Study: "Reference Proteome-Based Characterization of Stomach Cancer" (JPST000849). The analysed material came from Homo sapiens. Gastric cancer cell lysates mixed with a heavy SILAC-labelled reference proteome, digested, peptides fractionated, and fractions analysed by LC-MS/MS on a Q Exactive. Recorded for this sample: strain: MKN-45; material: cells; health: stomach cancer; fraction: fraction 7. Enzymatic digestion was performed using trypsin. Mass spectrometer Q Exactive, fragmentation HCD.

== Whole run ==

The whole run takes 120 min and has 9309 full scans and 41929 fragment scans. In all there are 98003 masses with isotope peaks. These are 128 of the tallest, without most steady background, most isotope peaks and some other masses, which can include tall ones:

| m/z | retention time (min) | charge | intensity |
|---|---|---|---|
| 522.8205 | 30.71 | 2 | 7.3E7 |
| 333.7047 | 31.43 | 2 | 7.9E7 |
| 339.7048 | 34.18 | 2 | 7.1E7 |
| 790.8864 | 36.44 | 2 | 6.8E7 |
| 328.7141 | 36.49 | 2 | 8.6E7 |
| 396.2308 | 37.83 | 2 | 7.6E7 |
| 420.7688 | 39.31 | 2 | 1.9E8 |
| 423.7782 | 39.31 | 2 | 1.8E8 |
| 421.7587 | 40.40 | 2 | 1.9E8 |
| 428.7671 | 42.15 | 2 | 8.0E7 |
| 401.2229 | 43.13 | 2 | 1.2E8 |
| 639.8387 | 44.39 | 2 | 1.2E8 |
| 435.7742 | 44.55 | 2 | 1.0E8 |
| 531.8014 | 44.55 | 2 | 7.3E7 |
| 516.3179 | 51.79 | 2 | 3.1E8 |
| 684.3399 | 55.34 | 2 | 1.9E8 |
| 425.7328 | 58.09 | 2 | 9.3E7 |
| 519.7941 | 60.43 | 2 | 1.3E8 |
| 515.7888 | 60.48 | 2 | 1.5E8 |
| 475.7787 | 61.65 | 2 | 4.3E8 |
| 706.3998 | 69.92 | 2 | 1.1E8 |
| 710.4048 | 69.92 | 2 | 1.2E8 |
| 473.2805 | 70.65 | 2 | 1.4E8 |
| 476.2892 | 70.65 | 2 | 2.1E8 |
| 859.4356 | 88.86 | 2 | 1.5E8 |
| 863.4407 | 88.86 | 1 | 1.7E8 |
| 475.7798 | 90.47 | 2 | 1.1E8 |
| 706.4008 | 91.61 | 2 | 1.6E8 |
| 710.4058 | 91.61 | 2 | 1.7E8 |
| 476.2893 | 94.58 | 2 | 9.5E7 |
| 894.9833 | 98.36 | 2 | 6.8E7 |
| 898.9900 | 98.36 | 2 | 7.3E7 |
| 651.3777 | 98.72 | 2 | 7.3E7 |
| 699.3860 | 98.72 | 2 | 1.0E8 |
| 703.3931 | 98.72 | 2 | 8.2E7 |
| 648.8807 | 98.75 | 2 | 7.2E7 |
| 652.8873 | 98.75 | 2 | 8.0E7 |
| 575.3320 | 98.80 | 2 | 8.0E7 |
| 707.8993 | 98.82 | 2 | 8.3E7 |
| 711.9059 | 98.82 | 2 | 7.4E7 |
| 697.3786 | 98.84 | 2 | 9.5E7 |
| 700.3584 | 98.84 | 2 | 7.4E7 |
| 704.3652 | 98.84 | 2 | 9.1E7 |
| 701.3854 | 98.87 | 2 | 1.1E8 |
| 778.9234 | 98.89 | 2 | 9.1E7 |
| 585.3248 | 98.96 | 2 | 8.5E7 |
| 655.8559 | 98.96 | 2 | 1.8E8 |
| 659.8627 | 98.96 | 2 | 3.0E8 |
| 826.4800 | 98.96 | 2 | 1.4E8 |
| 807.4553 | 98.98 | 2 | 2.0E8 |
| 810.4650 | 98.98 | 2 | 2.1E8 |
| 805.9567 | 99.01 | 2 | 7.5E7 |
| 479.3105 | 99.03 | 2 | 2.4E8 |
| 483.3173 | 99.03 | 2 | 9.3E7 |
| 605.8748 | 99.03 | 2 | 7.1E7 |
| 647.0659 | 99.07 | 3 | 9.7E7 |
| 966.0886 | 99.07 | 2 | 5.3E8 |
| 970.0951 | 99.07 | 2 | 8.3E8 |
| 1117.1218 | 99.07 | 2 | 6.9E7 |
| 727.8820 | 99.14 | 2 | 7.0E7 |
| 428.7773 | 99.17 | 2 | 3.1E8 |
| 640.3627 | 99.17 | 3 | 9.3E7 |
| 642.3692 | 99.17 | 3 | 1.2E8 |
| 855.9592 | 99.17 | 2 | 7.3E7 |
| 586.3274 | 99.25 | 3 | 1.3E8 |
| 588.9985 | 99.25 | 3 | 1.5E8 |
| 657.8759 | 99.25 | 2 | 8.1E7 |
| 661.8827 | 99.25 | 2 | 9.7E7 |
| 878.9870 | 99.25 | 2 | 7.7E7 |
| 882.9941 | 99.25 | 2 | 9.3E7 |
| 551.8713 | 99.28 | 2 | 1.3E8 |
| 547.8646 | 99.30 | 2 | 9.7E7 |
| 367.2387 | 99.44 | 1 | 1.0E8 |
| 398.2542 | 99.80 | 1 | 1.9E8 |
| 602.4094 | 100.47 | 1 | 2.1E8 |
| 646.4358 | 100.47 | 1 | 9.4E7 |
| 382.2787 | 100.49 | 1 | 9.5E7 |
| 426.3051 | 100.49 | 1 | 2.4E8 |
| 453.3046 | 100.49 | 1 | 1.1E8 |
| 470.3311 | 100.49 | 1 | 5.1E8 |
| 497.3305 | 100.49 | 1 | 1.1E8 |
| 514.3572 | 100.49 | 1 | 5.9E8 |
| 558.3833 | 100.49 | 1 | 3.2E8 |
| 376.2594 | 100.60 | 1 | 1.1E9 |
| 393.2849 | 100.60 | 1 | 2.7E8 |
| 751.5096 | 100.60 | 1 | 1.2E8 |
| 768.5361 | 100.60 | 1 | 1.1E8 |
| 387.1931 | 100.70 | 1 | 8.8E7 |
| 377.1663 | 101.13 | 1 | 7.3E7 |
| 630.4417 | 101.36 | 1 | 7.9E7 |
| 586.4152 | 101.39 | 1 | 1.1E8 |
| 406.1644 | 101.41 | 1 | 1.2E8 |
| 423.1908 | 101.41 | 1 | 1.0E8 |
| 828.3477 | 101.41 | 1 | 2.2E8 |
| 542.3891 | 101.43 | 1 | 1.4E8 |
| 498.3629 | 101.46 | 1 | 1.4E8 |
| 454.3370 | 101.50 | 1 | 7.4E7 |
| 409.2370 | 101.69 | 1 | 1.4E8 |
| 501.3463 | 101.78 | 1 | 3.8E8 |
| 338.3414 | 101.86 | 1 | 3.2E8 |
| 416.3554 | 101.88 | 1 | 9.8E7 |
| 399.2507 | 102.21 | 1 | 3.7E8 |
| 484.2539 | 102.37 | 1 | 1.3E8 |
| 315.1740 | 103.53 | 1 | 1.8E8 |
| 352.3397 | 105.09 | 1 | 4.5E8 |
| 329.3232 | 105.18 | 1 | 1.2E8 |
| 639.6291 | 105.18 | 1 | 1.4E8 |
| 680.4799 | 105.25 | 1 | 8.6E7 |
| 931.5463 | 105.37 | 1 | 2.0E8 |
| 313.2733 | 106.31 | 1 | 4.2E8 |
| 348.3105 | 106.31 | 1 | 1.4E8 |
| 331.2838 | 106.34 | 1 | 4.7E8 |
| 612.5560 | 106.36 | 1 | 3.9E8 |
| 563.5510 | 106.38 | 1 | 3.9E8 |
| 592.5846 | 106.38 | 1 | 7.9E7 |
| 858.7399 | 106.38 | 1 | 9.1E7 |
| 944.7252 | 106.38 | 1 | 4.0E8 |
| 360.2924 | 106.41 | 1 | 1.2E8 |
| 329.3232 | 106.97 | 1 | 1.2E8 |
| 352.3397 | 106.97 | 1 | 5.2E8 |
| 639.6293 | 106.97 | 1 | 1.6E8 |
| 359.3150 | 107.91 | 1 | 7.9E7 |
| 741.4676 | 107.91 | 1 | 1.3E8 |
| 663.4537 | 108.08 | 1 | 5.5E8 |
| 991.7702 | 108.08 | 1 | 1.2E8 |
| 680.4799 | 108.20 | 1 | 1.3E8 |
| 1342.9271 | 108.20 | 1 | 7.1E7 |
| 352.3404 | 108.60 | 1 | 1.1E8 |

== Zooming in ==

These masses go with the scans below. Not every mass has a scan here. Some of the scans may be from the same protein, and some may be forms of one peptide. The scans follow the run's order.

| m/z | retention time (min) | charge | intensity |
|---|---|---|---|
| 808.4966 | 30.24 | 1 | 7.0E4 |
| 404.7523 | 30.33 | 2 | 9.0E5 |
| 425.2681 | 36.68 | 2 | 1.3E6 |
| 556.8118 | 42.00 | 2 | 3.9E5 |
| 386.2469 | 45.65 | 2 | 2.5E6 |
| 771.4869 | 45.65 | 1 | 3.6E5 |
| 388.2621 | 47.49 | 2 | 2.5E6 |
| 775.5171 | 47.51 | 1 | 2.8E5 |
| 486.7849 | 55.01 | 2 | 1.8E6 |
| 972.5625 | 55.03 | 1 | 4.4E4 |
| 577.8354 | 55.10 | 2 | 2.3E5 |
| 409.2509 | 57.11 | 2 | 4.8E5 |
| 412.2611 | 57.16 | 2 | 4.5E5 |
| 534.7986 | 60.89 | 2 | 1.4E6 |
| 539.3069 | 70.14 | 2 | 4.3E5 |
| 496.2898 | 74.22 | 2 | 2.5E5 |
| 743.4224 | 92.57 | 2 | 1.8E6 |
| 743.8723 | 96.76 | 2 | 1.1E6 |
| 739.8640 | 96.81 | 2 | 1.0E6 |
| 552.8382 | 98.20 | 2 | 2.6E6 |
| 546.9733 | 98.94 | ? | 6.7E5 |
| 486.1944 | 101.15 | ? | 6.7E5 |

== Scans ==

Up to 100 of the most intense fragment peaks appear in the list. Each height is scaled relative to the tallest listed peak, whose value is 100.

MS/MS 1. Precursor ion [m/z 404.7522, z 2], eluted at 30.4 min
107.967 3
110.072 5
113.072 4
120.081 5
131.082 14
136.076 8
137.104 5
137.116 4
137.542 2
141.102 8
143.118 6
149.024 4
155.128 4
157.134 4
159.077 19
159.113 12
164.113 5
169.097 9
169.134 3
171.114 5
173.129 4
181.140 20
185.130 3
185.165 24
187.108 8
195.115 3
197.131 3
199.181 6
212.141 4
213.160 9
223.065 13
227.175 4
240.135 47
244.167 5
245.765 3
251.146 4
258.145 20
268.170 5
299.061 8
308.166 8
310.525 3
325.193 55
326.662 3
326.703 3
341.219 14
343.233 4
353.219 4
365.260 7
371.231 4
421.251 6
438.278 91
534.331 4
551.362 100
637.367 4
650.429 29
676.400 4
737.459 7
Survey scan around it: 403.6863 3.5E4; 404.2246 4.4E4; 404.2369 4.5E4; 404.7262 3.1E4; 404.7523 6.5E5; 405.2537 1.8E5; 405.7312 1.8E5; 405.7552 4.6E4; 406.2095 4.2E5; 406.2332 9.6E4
Top hit: ASVLLGSR[+6.0201] (99%)
From: Nuclear pore complex protein Nup93 (NUP93, Q8N1F7)
Assignments: 551.362 y5 | 438.278 y4 | 325.193 y3 | 240.135 b3-H2O | 650.429 y6 | 185.165 internal VL-CO | 258.145 b3 | 181.140 y1 | 159.077 b2 | 131.082 a2 | 159.113 internal SV-CO | 169.097 internal SV-H2O | 213.160 internal VL | 187.108 internal SV | 308.166 y3-NH3 | 737.459 y7 | 421.251 y4-NH3 | 143.118 internal LG-CO | 199.181 internal LL-CO | 171.114 internal LG | 164.113 y1-NH3 | 268.170 y2 | 251.146 y2-NH3 | 353.219 b4-H2O | 534.331 y5-NH3 | 343.233 a4 | 227.175 internal LL | 371.231 b4

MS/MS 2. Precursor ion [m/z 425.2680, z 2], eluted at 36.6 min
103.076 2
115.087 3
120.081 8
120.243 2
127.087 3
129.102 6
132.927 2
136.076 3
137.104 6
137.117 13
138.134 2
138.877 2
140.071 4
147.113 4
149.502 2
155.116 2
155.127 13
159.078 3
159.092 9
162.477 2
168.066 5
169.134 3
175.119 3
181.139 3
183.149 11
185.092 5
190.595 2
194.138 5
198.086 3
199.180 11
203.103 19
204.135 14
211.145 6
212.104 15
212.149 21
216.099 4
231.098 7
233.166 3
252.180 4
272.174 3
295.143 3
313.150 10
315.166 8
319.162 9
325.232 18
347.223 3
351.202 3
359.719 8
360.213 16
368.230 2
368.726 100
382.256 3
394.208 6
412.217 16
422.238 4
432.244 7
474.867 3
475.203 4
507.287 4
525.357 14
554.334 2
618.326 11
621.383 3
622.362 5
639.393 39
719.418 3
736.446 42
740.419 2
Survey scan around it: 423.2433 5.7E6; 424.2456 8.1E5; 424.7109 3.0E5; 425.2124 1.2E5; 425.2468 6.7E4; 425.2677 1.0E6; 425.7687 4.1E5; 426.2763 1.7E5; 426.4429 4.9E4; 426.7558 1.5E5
Top hit: LPNTVLGK[+8.0142] (99%)
From: EH domain-containing protein 1 (EHD1, Q9H4M9)
Assignments: 368.726 y7++ | 736.446 y7 | 639.393 y6 | 212.149 y2 | 325.232 y3 | 360.213 y7-NH3++ | 412.217 internal PNTV | 212.104 internal PN | 155.127 y1 | 137.117 y1-H2O | 183.149 a2 | 313.150 internal PNT | 359.719 y7-H2O++ | 315.166 internal NTV | 211.145 b2 | 194.138 y2-H2O | 622.362 y6-NH3 | 216.099 internal NT | 621.383 y6-H2O | 295.143 internal PNT-H2O | 198.086 internal NT-H2O | 719.418 y7-NH3

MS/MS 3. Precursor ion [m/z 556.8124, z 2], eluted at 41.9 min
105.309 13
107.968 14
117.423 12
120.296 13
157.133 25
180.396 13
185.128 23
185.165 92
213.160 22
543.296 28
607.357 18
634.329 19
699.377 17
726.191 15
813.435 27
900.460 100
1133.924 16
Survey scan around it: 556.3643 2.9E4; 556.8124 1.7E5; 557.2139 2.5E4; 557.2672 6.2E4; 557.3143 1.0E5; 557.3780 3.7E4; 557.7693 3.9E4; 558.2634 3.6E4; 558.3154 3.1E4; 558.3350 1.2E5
Top hit: VLSNGVQFSR[+6.0201] (85%); alternatively anything else (15%)
From: Galactose mutarotase (GALM, Q96C23)
Assignments: 900.460 y8 | 185.165 a2 | 543.296 y4 | 813.435 y7 | 213.160 b2 | 699.377 y6

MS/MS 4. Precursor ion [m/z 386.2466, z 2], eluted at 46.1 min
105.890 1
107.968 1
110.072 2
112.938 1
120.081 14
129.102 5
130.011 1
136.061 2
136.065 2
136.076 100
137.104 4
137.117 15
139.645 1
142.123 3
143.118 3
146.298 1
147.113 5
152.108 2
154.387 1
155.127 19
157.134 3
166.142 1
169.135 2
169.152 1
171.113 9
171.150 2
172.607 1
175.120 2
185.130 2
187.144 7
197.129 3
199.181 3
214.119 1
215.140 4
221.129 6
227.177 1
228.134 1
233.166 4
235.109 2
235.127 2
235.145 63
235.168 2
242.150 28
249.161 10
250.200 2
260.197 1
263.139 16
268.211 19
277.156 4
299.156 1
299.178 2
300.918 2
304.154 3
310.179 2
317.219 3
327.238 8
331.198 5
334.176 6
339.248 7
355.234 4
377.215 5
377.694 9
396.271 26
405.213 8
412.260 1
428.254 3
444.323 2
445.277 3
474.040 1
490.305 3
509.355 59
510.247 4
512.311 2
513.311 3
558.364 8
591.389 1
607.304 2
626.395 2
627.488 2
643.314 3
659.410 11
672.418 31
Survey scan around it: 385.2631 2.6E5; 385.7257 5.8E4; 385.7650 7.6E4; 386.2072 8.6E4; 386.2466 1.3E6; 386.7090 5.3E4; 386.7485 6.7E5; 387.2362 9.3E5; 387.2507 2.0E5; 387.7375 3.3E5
Top hit: VYLGALK[+8.0142] (99%)
From: Pre-mRNA-processing-splicing factor 8 (PRPF8, Q6P2Q9)
Assignments: 136.076 immonium Y | 235.145 a2 | 509.355 y5 | 672.418 y6 | 242.150 internal LGA | 396.271 y4 | 268.211 y2 | 155.127 y1 | 263.139 b2 | 137.117 y1-H2O | 249.161 internal YL-CO | 171.113 internal LG | 405.213 internal YLGA | 339.248 y3 | 334.176 internal YLG | 355.234 internal LGAL | 277.156 internal YL | 143.118 internal LG-CO | 157.134 internal AL-CO | 185.130 internal AL | 250.200 y2-H2O

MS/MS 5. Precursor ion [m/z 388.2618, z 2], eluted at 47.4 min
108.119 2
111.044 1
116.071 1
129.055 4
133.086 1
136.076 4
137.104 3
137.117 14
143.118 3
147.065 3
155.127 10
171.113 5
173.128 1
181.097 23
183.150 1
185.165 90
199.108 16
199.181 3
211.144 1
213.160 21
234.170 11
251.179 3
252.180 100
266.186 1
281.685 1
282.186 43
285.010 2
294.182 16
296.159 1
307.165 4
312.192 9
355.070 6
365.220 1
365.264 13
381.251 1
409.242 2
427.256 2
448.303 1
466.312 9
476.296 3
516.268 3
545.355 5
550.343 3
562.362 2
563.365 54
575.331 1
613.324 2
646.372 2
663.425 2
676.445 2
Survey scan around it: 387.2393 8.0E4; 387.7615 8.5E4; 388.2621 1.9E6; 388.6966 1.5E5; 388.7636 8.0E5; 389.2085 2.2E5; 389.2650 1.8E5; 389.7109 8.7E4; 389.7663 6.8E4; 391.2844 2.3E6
Top hit: VLPTIPK[+8.0142] (99%)
From: Coatomer subunit beta' (COPB2, P35606) (or a close relative)
Assignments: 252.180 y2 | 185.165 a2 | 563.365 y5 | 282.186 y5++ | 181.097 internal PT-H2O | 213.160 b2 | 199.108 internal PT | 294.182 internal LPT-H2O | 137.117 y1-H2O | 365.264 y3 | 234.170 y2-H2O | 155.127 y1 | 312.192 internal LPT | 466.312 y4 | 171.113 internal PT-CO | 545.355 y5-H2O | 676.445 y6 | 409.242 internal PTIP | 183.150 internal LP-CO | 211.144 internal LP | 448.303 y4-H2O

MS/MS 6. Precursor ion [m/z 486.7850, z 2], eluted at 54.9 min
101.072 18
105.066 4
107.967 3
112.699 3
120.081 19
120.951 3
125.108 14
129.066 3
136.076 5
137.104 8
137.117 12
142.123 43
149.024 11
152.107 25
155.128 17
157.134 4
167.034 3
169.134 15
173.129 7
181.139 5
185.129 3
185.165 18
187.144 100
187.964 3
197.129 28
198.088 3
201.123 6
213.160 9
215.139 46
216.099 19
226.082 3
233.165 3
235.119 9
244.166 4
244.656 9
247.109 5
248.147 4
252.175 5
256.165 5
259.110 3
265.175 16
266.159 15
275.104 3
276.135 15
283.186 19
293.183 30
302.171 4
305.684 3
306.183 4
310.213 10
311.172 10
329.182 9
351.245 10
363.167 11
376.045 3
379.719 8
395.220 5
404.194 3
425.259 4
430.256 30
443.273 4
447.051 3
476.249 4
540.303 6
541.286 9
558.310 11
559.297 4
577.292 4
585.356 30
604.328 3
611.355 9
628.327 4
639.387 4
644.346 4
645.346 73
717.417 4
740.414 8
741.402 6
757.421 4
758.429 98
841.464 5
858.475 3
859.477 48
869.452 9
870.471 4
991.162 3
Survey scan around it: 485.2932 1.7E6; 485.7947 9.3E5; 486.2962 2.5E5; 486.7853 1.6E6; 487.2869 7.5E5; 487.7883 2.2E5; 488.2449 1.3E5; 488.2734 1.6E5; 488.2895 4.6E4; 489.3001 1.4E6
Top hit: LTLSQFQK[+8.0142] (99%)
From: Nuclear pore complex protein Nup93 (NUP93, Q8N1F7)
Assignments: 187.144 a2 | 758.429 y6 | 645.346 y5 | 859.477 y7 | 215.139 b2 | 430.256 y3 | 197.129 b2-H2O | 216.099 internal SQ | 283.186 y2 | 120.081 immonium F | 101.072 immonium Q | 155.128 y1 | 265.175 y2-H2O | 266.159 y2-NH3 | 276.135 internal QF | 137.117 y1-H2O | 363.167 internal SQF | 558.310 y4 | 311.172 internal LSQ-H2O | 310.213 b3-H2O | 329.182 internal LSQ | 541.286 y4-NH3 | 740.414 y6-H2O | 379.719 y6++ | 173.129 internal LS-CO | 741.402 y6-NH3 | 540.303 y4-H2O | 201.123 internal LS | 841.464 y7-H2O | 476.249 internal LSQF | 302.171 internal TLS | 404.194 internal QFQ | 198.088 internal SQ-H2O

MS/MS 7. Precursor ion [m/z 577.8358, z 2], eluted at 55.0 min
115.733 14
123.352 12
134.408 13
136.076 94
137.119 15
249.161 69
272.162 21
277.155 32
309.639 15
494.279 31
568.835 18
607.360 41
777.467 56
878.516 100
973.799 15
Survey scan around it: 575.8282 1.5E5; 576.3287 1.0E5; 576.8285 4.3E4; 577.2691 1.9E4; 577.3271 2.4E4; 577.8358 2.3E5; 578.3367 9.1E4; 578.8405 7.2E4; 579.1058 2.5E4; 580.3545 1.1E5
Top hit: LYTGLIQGQR[+6.0201] (90%)
From: Methylmalonic aciduria type A protein, mitochondrial (MMAA, Q8IVH4)
Assignments: 878.516 y8 | 136.076 immonium Y | 249.161 a2 | 777.467 y7 | 607.360 y5 | 277.155 b2 | 494.279 y4 | 272.162 internal TGL | 568.835 precursor-H2O++

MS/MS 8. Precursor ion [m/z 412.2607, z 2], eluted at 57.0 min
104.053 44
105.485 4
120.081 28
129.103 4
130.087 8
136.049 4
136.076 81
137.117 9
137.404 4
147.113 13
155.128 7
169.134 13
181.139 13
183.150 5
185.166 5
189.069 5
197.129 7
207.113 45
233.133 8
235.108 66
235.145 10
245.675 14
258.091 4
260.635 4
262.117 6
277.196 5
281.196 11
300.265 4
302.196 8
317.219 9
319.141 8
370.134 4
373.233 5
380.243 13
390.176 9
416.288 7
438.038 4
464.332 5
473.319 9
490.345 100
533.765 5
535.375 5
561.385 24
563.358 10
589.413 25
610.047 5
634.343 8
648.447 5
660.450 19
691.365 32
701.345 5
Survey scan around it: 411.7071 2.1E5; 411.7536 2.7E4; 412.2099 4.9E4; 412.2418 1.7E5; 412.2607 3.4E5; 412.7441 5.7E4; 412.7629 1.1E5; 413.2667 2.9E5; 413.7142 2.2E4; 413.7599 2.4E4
Top hit: YAVPVLR[+6.0201] (98%)
From: Protein disulfide-isomerase A5 (PDIA5, Q14554)
Assignments: 490.345 y4 | 136.076 immonium Y | 235.108 b2 | 207.113 a2 | 589.413 y5 | 660.450 y6 | 245.675 y4++ | 169.134 internal VP-CO | 181.139 y1 | 473.319 y4-NH3 | 197.129 internal VP | 277.196 y2-NH3

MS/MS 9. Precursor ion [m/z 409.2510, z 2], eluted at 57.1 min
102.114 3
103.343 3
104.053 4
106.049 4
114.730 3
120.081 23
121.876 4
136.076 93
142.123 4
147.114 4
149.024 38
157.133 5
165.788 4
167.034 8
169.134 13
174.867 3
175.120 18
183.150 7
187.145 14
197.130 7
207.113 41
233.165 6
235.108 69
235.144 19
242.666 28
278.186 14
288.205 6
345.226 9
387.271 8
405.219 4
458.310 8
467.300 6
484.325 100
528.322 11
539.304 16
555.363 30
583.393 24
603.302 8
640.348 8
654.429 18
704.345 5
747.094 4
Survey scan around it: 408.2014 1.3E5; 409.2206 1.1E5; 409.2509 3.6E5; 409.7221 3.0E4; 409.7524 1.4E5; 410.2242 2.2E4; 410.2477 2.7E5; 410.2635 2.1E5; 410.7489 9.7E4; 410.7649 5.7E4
Relative to scan 8, this peptide measures about 6.02 Da lighter. The peaks in common include scan 8's b2. Moved by the same mass, divided by the ion's charge: scan 8's y1 to 175.120, y4 to 484.325, y4++ to 242.666, y5 to 583.393, y6 to 654.429.
Top hit: YAVPVLR (99%)
From: Protein disulfide-isomerase A5 (PDIA5, Q14554)
Assignments: 484.325 y4 | 136.076 immonium Y | 235.108 b2 | 207.113 a2 | 242.666 y4++ | 583.393 y5 | 654.429 y6 | 175.120 y1 | 169.134 internal VP-CO | 387.271 y3 | 197.130 internal VP | 288.205 y2 | 467.300 y4-NH3

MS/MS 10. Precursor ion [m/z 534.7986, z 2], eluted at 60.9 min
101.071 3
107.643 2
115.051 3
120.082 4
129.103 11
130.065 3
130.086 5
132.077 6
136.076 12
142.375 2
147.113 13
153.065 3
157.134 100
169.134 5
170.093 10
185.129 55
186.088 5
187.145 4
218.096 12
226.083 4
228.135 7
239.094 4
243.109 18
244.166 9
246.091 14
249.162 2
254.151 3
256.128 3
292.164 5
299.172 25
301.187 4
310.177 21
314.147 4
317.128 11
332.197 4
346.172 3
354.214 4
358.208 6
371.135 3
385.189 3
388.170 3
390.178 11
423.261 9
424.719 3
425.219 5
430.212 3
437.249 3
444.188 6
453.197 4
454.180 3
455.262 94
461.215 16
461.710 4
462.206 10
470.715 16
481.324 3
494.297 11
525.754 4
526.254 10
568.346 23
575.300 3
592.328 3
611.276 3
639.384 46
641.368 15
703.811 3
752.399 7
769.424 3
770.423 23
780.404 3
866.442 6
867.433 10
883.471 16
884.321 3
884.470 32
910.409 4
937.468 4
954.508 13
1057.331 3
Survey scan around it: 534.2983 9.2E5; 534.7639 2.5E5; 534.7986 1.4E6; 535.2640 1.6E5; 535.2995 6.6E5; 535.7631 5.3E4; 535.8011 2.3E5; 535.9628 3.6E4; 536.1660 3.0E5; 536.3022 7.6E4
Top hit: ALNMAIPGGPK (99%)
From: Pre-mRNA-processing-splicing factor 8 (PRPF8, Q6P2Q9)
Assignments: 157.134 a2 | 455.262 y5 | 185.129 b2 | 639.384 y7 | 884.470 y9 | 299.172 b3 | 568.346 y6 | 770.423 y8 | 246.091 internal NM | 147.113 y1 | 218.096 internal NM-CO | 129.103 y1-H2O | 317.128 internal NMA | 867.433 y9-NH3 | 244.166 y2 | 228.135 y5++ | 358.208 y4 | 130.086 y1-NH3 | 301.187 y3 | 430.212 b4 | 115.051 internal GG

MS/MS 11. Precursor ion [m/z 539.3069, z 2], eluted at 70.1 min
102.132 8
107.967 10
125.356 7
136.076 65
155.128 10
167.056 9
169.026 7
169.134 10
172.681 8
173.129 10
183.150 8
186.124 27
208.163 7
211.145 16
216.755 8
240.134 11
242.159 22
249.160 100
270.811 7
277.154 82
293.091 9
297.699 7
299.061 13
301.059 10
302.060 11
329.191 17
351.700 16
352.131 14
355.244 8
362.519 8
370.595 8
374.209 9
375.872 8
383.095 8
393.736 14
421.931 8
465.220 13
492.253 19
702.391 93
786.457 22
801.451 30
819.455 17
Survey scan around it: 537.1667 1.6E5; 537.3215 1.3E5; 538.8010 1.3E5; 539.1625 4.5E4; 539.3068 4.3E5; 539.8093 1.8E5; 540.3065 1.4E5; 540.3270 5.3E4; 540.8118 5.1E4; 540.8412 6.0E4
Top hit: LYVPLYSSK[+8.0142] (99%)
From: E3 ubiquitin-protein ligase UBR5 (UBR5, O95071)
Assignments: 249.160 a2 | 702.391 y6 | 277.154 b2 | 136.076 immonium Y | 801.451 y7 | 242.159 y2 | 492.253 y4 | 329.191 y3 | 351.700 y6++ | 211.145 internal PL | 155.128 y1 | 374.209 internal PLY | 183.150 internal PL-CO

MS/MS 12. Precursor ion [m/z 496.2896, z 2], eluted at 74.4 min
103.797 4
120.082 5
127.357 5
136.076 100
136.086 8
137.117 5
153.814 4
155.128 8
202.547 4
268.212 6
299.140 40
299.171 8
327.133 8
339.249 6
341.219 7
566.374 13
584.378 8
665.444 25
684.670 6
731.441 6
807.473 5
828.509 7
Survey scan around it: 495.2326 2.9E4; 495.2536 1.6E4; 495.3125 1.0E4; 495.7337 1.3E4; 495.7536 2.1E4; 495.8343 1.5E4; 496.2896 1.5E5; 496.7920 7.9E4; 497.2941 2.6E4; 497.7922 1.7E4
Top hit: YYVLNALK[+8.0142] (99%)
From: Pre-mRNA-processing-splicing factor 8 (PRPF8, Q6P2Q9)
Assignments: 136.076 immonium Y | 299.140 a2 | 665.444 y6 | 566.374 y5 | 299.171 internal LNA | 327.133 b2 | 155.128 y1 | 828.509 y7 | 339.249 y3 | 268.212 y2 | 137.117 y1-H2O

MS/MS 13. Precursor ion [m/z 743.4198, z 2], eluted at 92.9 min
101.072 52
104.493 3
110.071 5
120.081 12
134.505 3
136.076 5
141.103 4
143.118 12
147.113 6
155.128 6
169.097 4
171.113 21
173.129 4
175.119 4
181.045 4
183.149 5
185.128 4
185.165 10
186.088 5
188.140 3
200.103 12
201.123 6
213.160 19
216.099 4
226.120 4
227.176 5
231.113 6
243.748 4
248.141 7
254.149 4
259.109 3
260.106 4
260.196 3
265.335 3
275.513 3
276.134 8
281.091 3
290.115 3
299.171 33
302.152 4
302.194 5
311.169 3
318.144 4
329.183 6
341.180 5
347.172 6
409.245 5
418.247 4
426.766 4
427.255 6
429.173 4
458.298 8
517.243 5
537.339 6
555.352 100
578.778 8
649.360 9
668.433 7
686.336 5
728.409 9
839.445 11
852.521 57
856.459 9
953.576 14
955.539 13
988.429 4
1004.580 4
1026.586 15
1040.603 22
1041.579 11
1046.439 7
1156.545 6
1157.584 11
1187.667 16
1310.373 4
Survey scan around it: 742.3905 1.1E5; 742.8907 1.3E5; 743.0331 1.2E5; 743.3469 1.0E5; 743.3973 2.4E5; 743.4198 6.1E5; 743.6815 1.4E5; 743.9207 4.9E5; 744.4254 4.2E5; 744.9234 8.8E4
Top hit: VAQFSTPSLPPTLK (99%)
From: Acylamino-acid-releasing enzyme (APEH, P13798)
Assignments: 555.352 y5 | 852.521 y8 | 101.072 immonium Q | 299.171 b3 | 1040.603 y10 | 171.113 b2 | 1187.667 y11 | 953.576 y9 | 143.118 a2 | 200.103 internal AQ | 120.081 immonium F | 649.360 y12-H2O++ | 276.134 internal QF | 458.298 y4 | 248.141 internal QF-CO | 668.433 y6 | 201.123 internal SL | 147.113 y1 | 537.339 y5-H2O | 347.172 internal AQF | 409.245 internal LPPT | 426.766 y8++ | 418.247 y8-NH3++ | 173.129 internal SL-CO | 260.196 y2

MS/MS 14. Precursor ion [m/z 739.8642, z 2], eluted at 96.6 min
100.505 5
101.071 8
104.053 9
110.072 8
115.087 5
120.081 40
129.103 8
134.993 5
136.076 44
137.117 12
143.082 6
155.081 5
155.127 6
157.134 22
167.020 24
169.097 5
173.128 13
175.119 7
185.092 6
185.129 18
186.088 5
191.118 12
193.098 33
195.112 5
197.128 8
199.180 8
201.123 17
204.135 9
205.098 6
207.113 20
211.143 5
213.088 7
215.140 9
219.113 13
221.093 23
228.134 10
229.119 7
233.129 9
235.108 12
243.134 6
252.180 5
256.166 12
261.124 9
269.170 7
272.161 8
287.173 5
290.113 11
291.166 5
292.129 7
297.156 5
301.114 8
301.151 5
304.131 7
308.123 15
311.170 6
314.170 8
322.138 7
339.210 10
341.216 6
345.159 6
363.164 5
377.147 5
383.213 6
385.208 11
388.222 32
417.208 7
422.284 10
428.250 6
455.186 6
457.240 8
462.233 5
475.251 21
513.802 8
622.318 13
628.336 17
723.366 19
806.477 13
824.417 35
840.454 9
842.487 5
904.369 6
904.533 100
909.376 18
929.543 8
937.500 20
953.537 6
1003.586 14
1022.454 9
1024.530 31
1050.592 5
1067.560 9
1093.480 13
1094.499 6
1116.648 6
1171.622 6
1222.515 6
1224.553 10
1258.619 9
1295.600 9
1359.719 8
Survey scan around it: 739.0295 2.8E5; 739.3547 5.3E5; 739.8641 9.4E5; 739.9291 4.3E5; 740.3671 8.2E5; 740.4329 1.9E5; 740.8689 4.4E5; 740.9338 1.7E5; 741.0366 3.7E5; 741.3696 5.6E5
Top hit: GYSFSLTTFSPSGK (99%)
From: Proteasome subunit alpha type-2 (PSMA2, P25787)
Assignments: 136.076 immonium Y | 120.081 immonium F | 824.417 y8 | 193.098 a2 | 388.222 y4 | 1024.530 y10 | 221.093 b2 | 475.251 y5 | 937.500 y9 | 723.366 y7 | 308.123 b3 | 622.318 y6 | 290.113 b3-H2O | 1258.619 y12 | 204.135 y2 | 129.103 y1-H2O | 457.240 y5-H2O | 322.138 internal SFS | 304.131 internal SFS-H2O | 455.186 b4 | 291.166 y3

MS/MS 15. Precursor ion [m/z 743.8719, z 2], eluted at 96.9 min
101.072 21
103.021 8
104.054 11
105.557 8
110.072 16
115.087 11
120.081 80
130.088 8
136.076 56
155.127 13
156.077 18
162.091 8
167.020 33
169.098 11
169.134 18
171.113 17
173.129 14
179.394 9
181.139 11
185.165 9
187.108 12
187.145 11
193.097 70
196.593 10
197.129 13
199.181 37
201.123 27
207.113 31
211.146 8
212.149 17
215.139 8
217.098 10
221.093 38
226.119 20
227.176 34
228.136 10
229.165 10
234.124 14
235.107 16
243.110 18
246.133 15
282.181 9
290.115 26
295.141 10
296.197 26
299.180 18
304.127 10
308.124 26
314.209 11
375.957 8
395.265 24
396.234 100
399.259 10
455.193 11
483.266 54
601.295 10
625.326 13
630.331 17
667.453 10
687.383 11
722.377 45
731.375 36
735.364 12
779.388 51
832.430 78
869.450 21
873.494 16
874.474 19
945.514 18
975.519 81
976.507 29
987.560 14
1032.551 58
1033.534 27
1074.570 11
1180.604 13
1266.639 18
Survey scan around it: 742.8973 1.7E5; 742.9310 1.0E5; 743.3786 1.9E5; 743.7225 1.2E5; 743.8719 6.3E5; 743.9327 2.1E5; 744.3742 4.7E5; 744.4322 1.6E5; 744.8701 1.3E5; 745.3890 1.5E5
Compared with scan 14, the neutral mass is about 8.02 Da heavier. Shared peaks include that scan's b2, b3 and b4. Shifted by that mass: that scan's y2 to 212.149, y3 to 299.180, y4 to 396.234, y5 to 483.266, y6 to 630.331.
Top hit: GYSFSLTTFSPSGK[+8.0142] (99%)
From: Proteasome subunit alpha type-2 (PSMA2, P25787)
Assignments: 396.234 y4 | 120.081 immonium F | 832.430 y8 | 193.097 a2 | 1032.551 y10 | 136.076 immonium Y | 483.266 y5 | 221.093 b2 | 731.375 y7 | 207.113 internal SF-CO | 201.123 internal SL | 290.115 b3-H2O | 308.124 b3 | 299.180 y3 | 1266.639 y12 | 945.514 y9 | 212.149 y2 | 630.331 y6 | 235.107 internal SF | 173.129 internal SL-CO | 197.129 internal LT-H2O | 155.127 y1 | 735.364 precursor-NH3++ | 455.193 b4 | 187.145 internal LT-CO | 217.098 internal SF-H2O | 215.139 internal LT

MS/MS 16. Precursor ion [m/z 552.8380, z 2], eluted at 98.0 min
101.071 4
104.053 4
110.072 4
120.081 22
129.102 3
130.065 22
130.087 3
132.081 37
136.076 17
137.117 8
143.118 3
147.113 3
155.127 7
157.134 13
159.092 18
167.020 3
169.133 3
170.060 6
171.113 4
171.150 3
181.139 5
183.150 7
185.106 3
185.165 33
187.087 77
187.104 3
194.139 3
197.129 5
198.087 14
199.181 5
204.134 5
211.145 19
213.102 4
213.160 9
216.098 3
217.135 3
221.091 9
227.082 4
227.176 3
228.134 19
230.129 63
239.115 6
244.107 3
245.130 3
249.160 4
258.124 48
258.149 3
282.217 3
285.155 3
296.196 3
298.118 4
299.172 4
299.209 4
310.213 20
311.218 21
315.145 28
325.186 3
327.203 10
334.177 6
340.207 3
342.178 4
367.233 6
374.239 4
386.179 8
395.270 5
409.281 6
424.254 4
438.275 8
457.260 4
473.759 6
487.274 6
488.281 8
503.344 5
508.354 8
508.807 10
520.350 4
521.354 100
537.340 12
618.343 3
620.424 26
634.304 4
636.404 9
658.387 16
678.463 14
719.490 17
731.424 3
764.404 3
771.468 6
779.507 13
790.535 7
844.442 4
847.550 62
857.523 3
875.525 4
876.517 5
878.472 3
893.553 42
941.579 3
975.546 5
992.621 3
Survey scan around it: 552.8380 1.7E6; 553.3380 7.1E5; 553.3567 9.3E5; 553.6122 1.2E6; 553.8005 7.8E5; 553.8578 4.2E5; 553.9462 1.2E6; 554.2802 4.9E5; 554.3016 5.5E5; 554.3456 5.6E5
Top hit: AWGAVVPLVGK[+8.0142] (99%)
From: CYFIP-related Rac1 interactor B (CYRIB, Q9NUQ9)
Assignments: 521.354 y5 | 230.129 a2 | 847.550 y9 | 258.124 b2 | 315.145 b3 | 620.424 y6 | 311.218 y3 | 310.213 internal VPL | 228.134 internal GAV | 159.092 immonium W | 719.490 y7 | 327.203 internal GAVV | 508.807 y10-NH3++ | 137.117 y1-H2O | 386.179 b4 | 790.535 y8 | 155.127 y1 | 409.281 internal VVPL | 367.233 internal AVVP | 194.139 y2-H2O | 296.196 internal VVP

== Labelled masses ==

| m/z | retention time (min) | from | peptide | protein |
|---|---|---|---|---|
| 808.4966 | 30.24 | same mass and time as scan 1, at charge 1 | ASVLLGSR[+6.0201] | NUP93 |
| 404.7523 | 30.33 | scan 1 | ASVLLGSR[+6.0201] | NUP93 |
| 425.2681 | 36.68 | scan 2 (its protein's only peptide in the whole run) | LPNTVLGK[+8.0142] | EHD1 (rests on one peptide) |
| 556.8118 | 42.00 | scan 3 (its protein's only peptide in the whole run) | VLSNGVQFSR[+6.0201] | GALM (rests on one peptide) |
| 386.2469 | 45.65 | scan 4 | VYLGALK[+8.0142] | PRPF8 |
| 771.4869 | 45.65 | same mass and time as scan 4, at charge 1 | VYLGALK[+8.0142] | PRPF8 |
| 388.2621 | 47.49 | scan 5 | VLPTIPK[+8.0142] | COPB2 (or a close relative) |
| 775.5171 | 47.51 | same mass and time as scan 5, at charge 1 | VLPTIPK[+8.0142] | COPB2 (or a close relative) |
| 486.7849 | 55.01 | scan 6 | LTLSQFQK[+8.0142] | NUP93 |
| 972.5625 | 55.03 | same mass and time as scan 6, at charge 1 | LTLSQFQK[+8.0142] | NUP93 |
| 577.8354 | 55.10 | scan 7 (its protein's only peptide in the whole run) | LYTGLIQGQR[+6.0201] | MMAA (rests on one peptide) |
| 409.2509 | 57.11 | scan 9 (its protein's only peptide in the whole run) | YAVPVLR | PDIA5 (rests on one peptide) |
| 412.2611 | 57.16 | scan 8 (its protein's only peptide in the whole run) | YAVPVLR[+6.0201] | PDIA5 (rests on one peptide) |
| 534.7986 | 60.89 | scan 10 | ALNMAIPGGPK | PRPF8 |
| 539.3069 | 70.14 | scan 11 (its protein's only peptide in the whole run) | LYVPLYSSK[+8.0142] | UBR5 (rests on one peptide) |
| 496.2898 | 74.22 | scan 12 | YYVLNALK[+8.0142] | PRPF8 |
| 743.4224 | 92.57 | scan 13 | VAQFSTPSLPPTLK | APEH |
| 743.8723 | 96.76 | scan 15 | GYSFSLTTFSPSGK[+8.0142] | PSMA2 |
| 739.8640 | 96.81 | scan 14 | GYSFSLTTFSPSGK | PSMA2 |
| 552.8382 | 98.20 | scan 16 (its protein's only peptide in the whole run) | AWGAVVPLVGK[+8.0142] | CYRIB (rests on one peptide) |
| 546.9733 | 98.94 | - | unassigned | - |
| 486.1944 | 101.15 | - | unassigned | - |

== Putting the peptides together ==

- Scans 1 and 6: 2 peptides of Nuclear pore complex protein Nup93 (NUP93, Q8N1F7). These scans cover residues 60-67 and 435-442 of its 819 residues.
- Scans 4, 10 and 12: 3 peptides of Pre-mRNA-processing-splicing factor 8 (PRPF8, Q6P2Q9). These scans cover residues 87-93, 268-278 and 453-460 of its 2335 residues.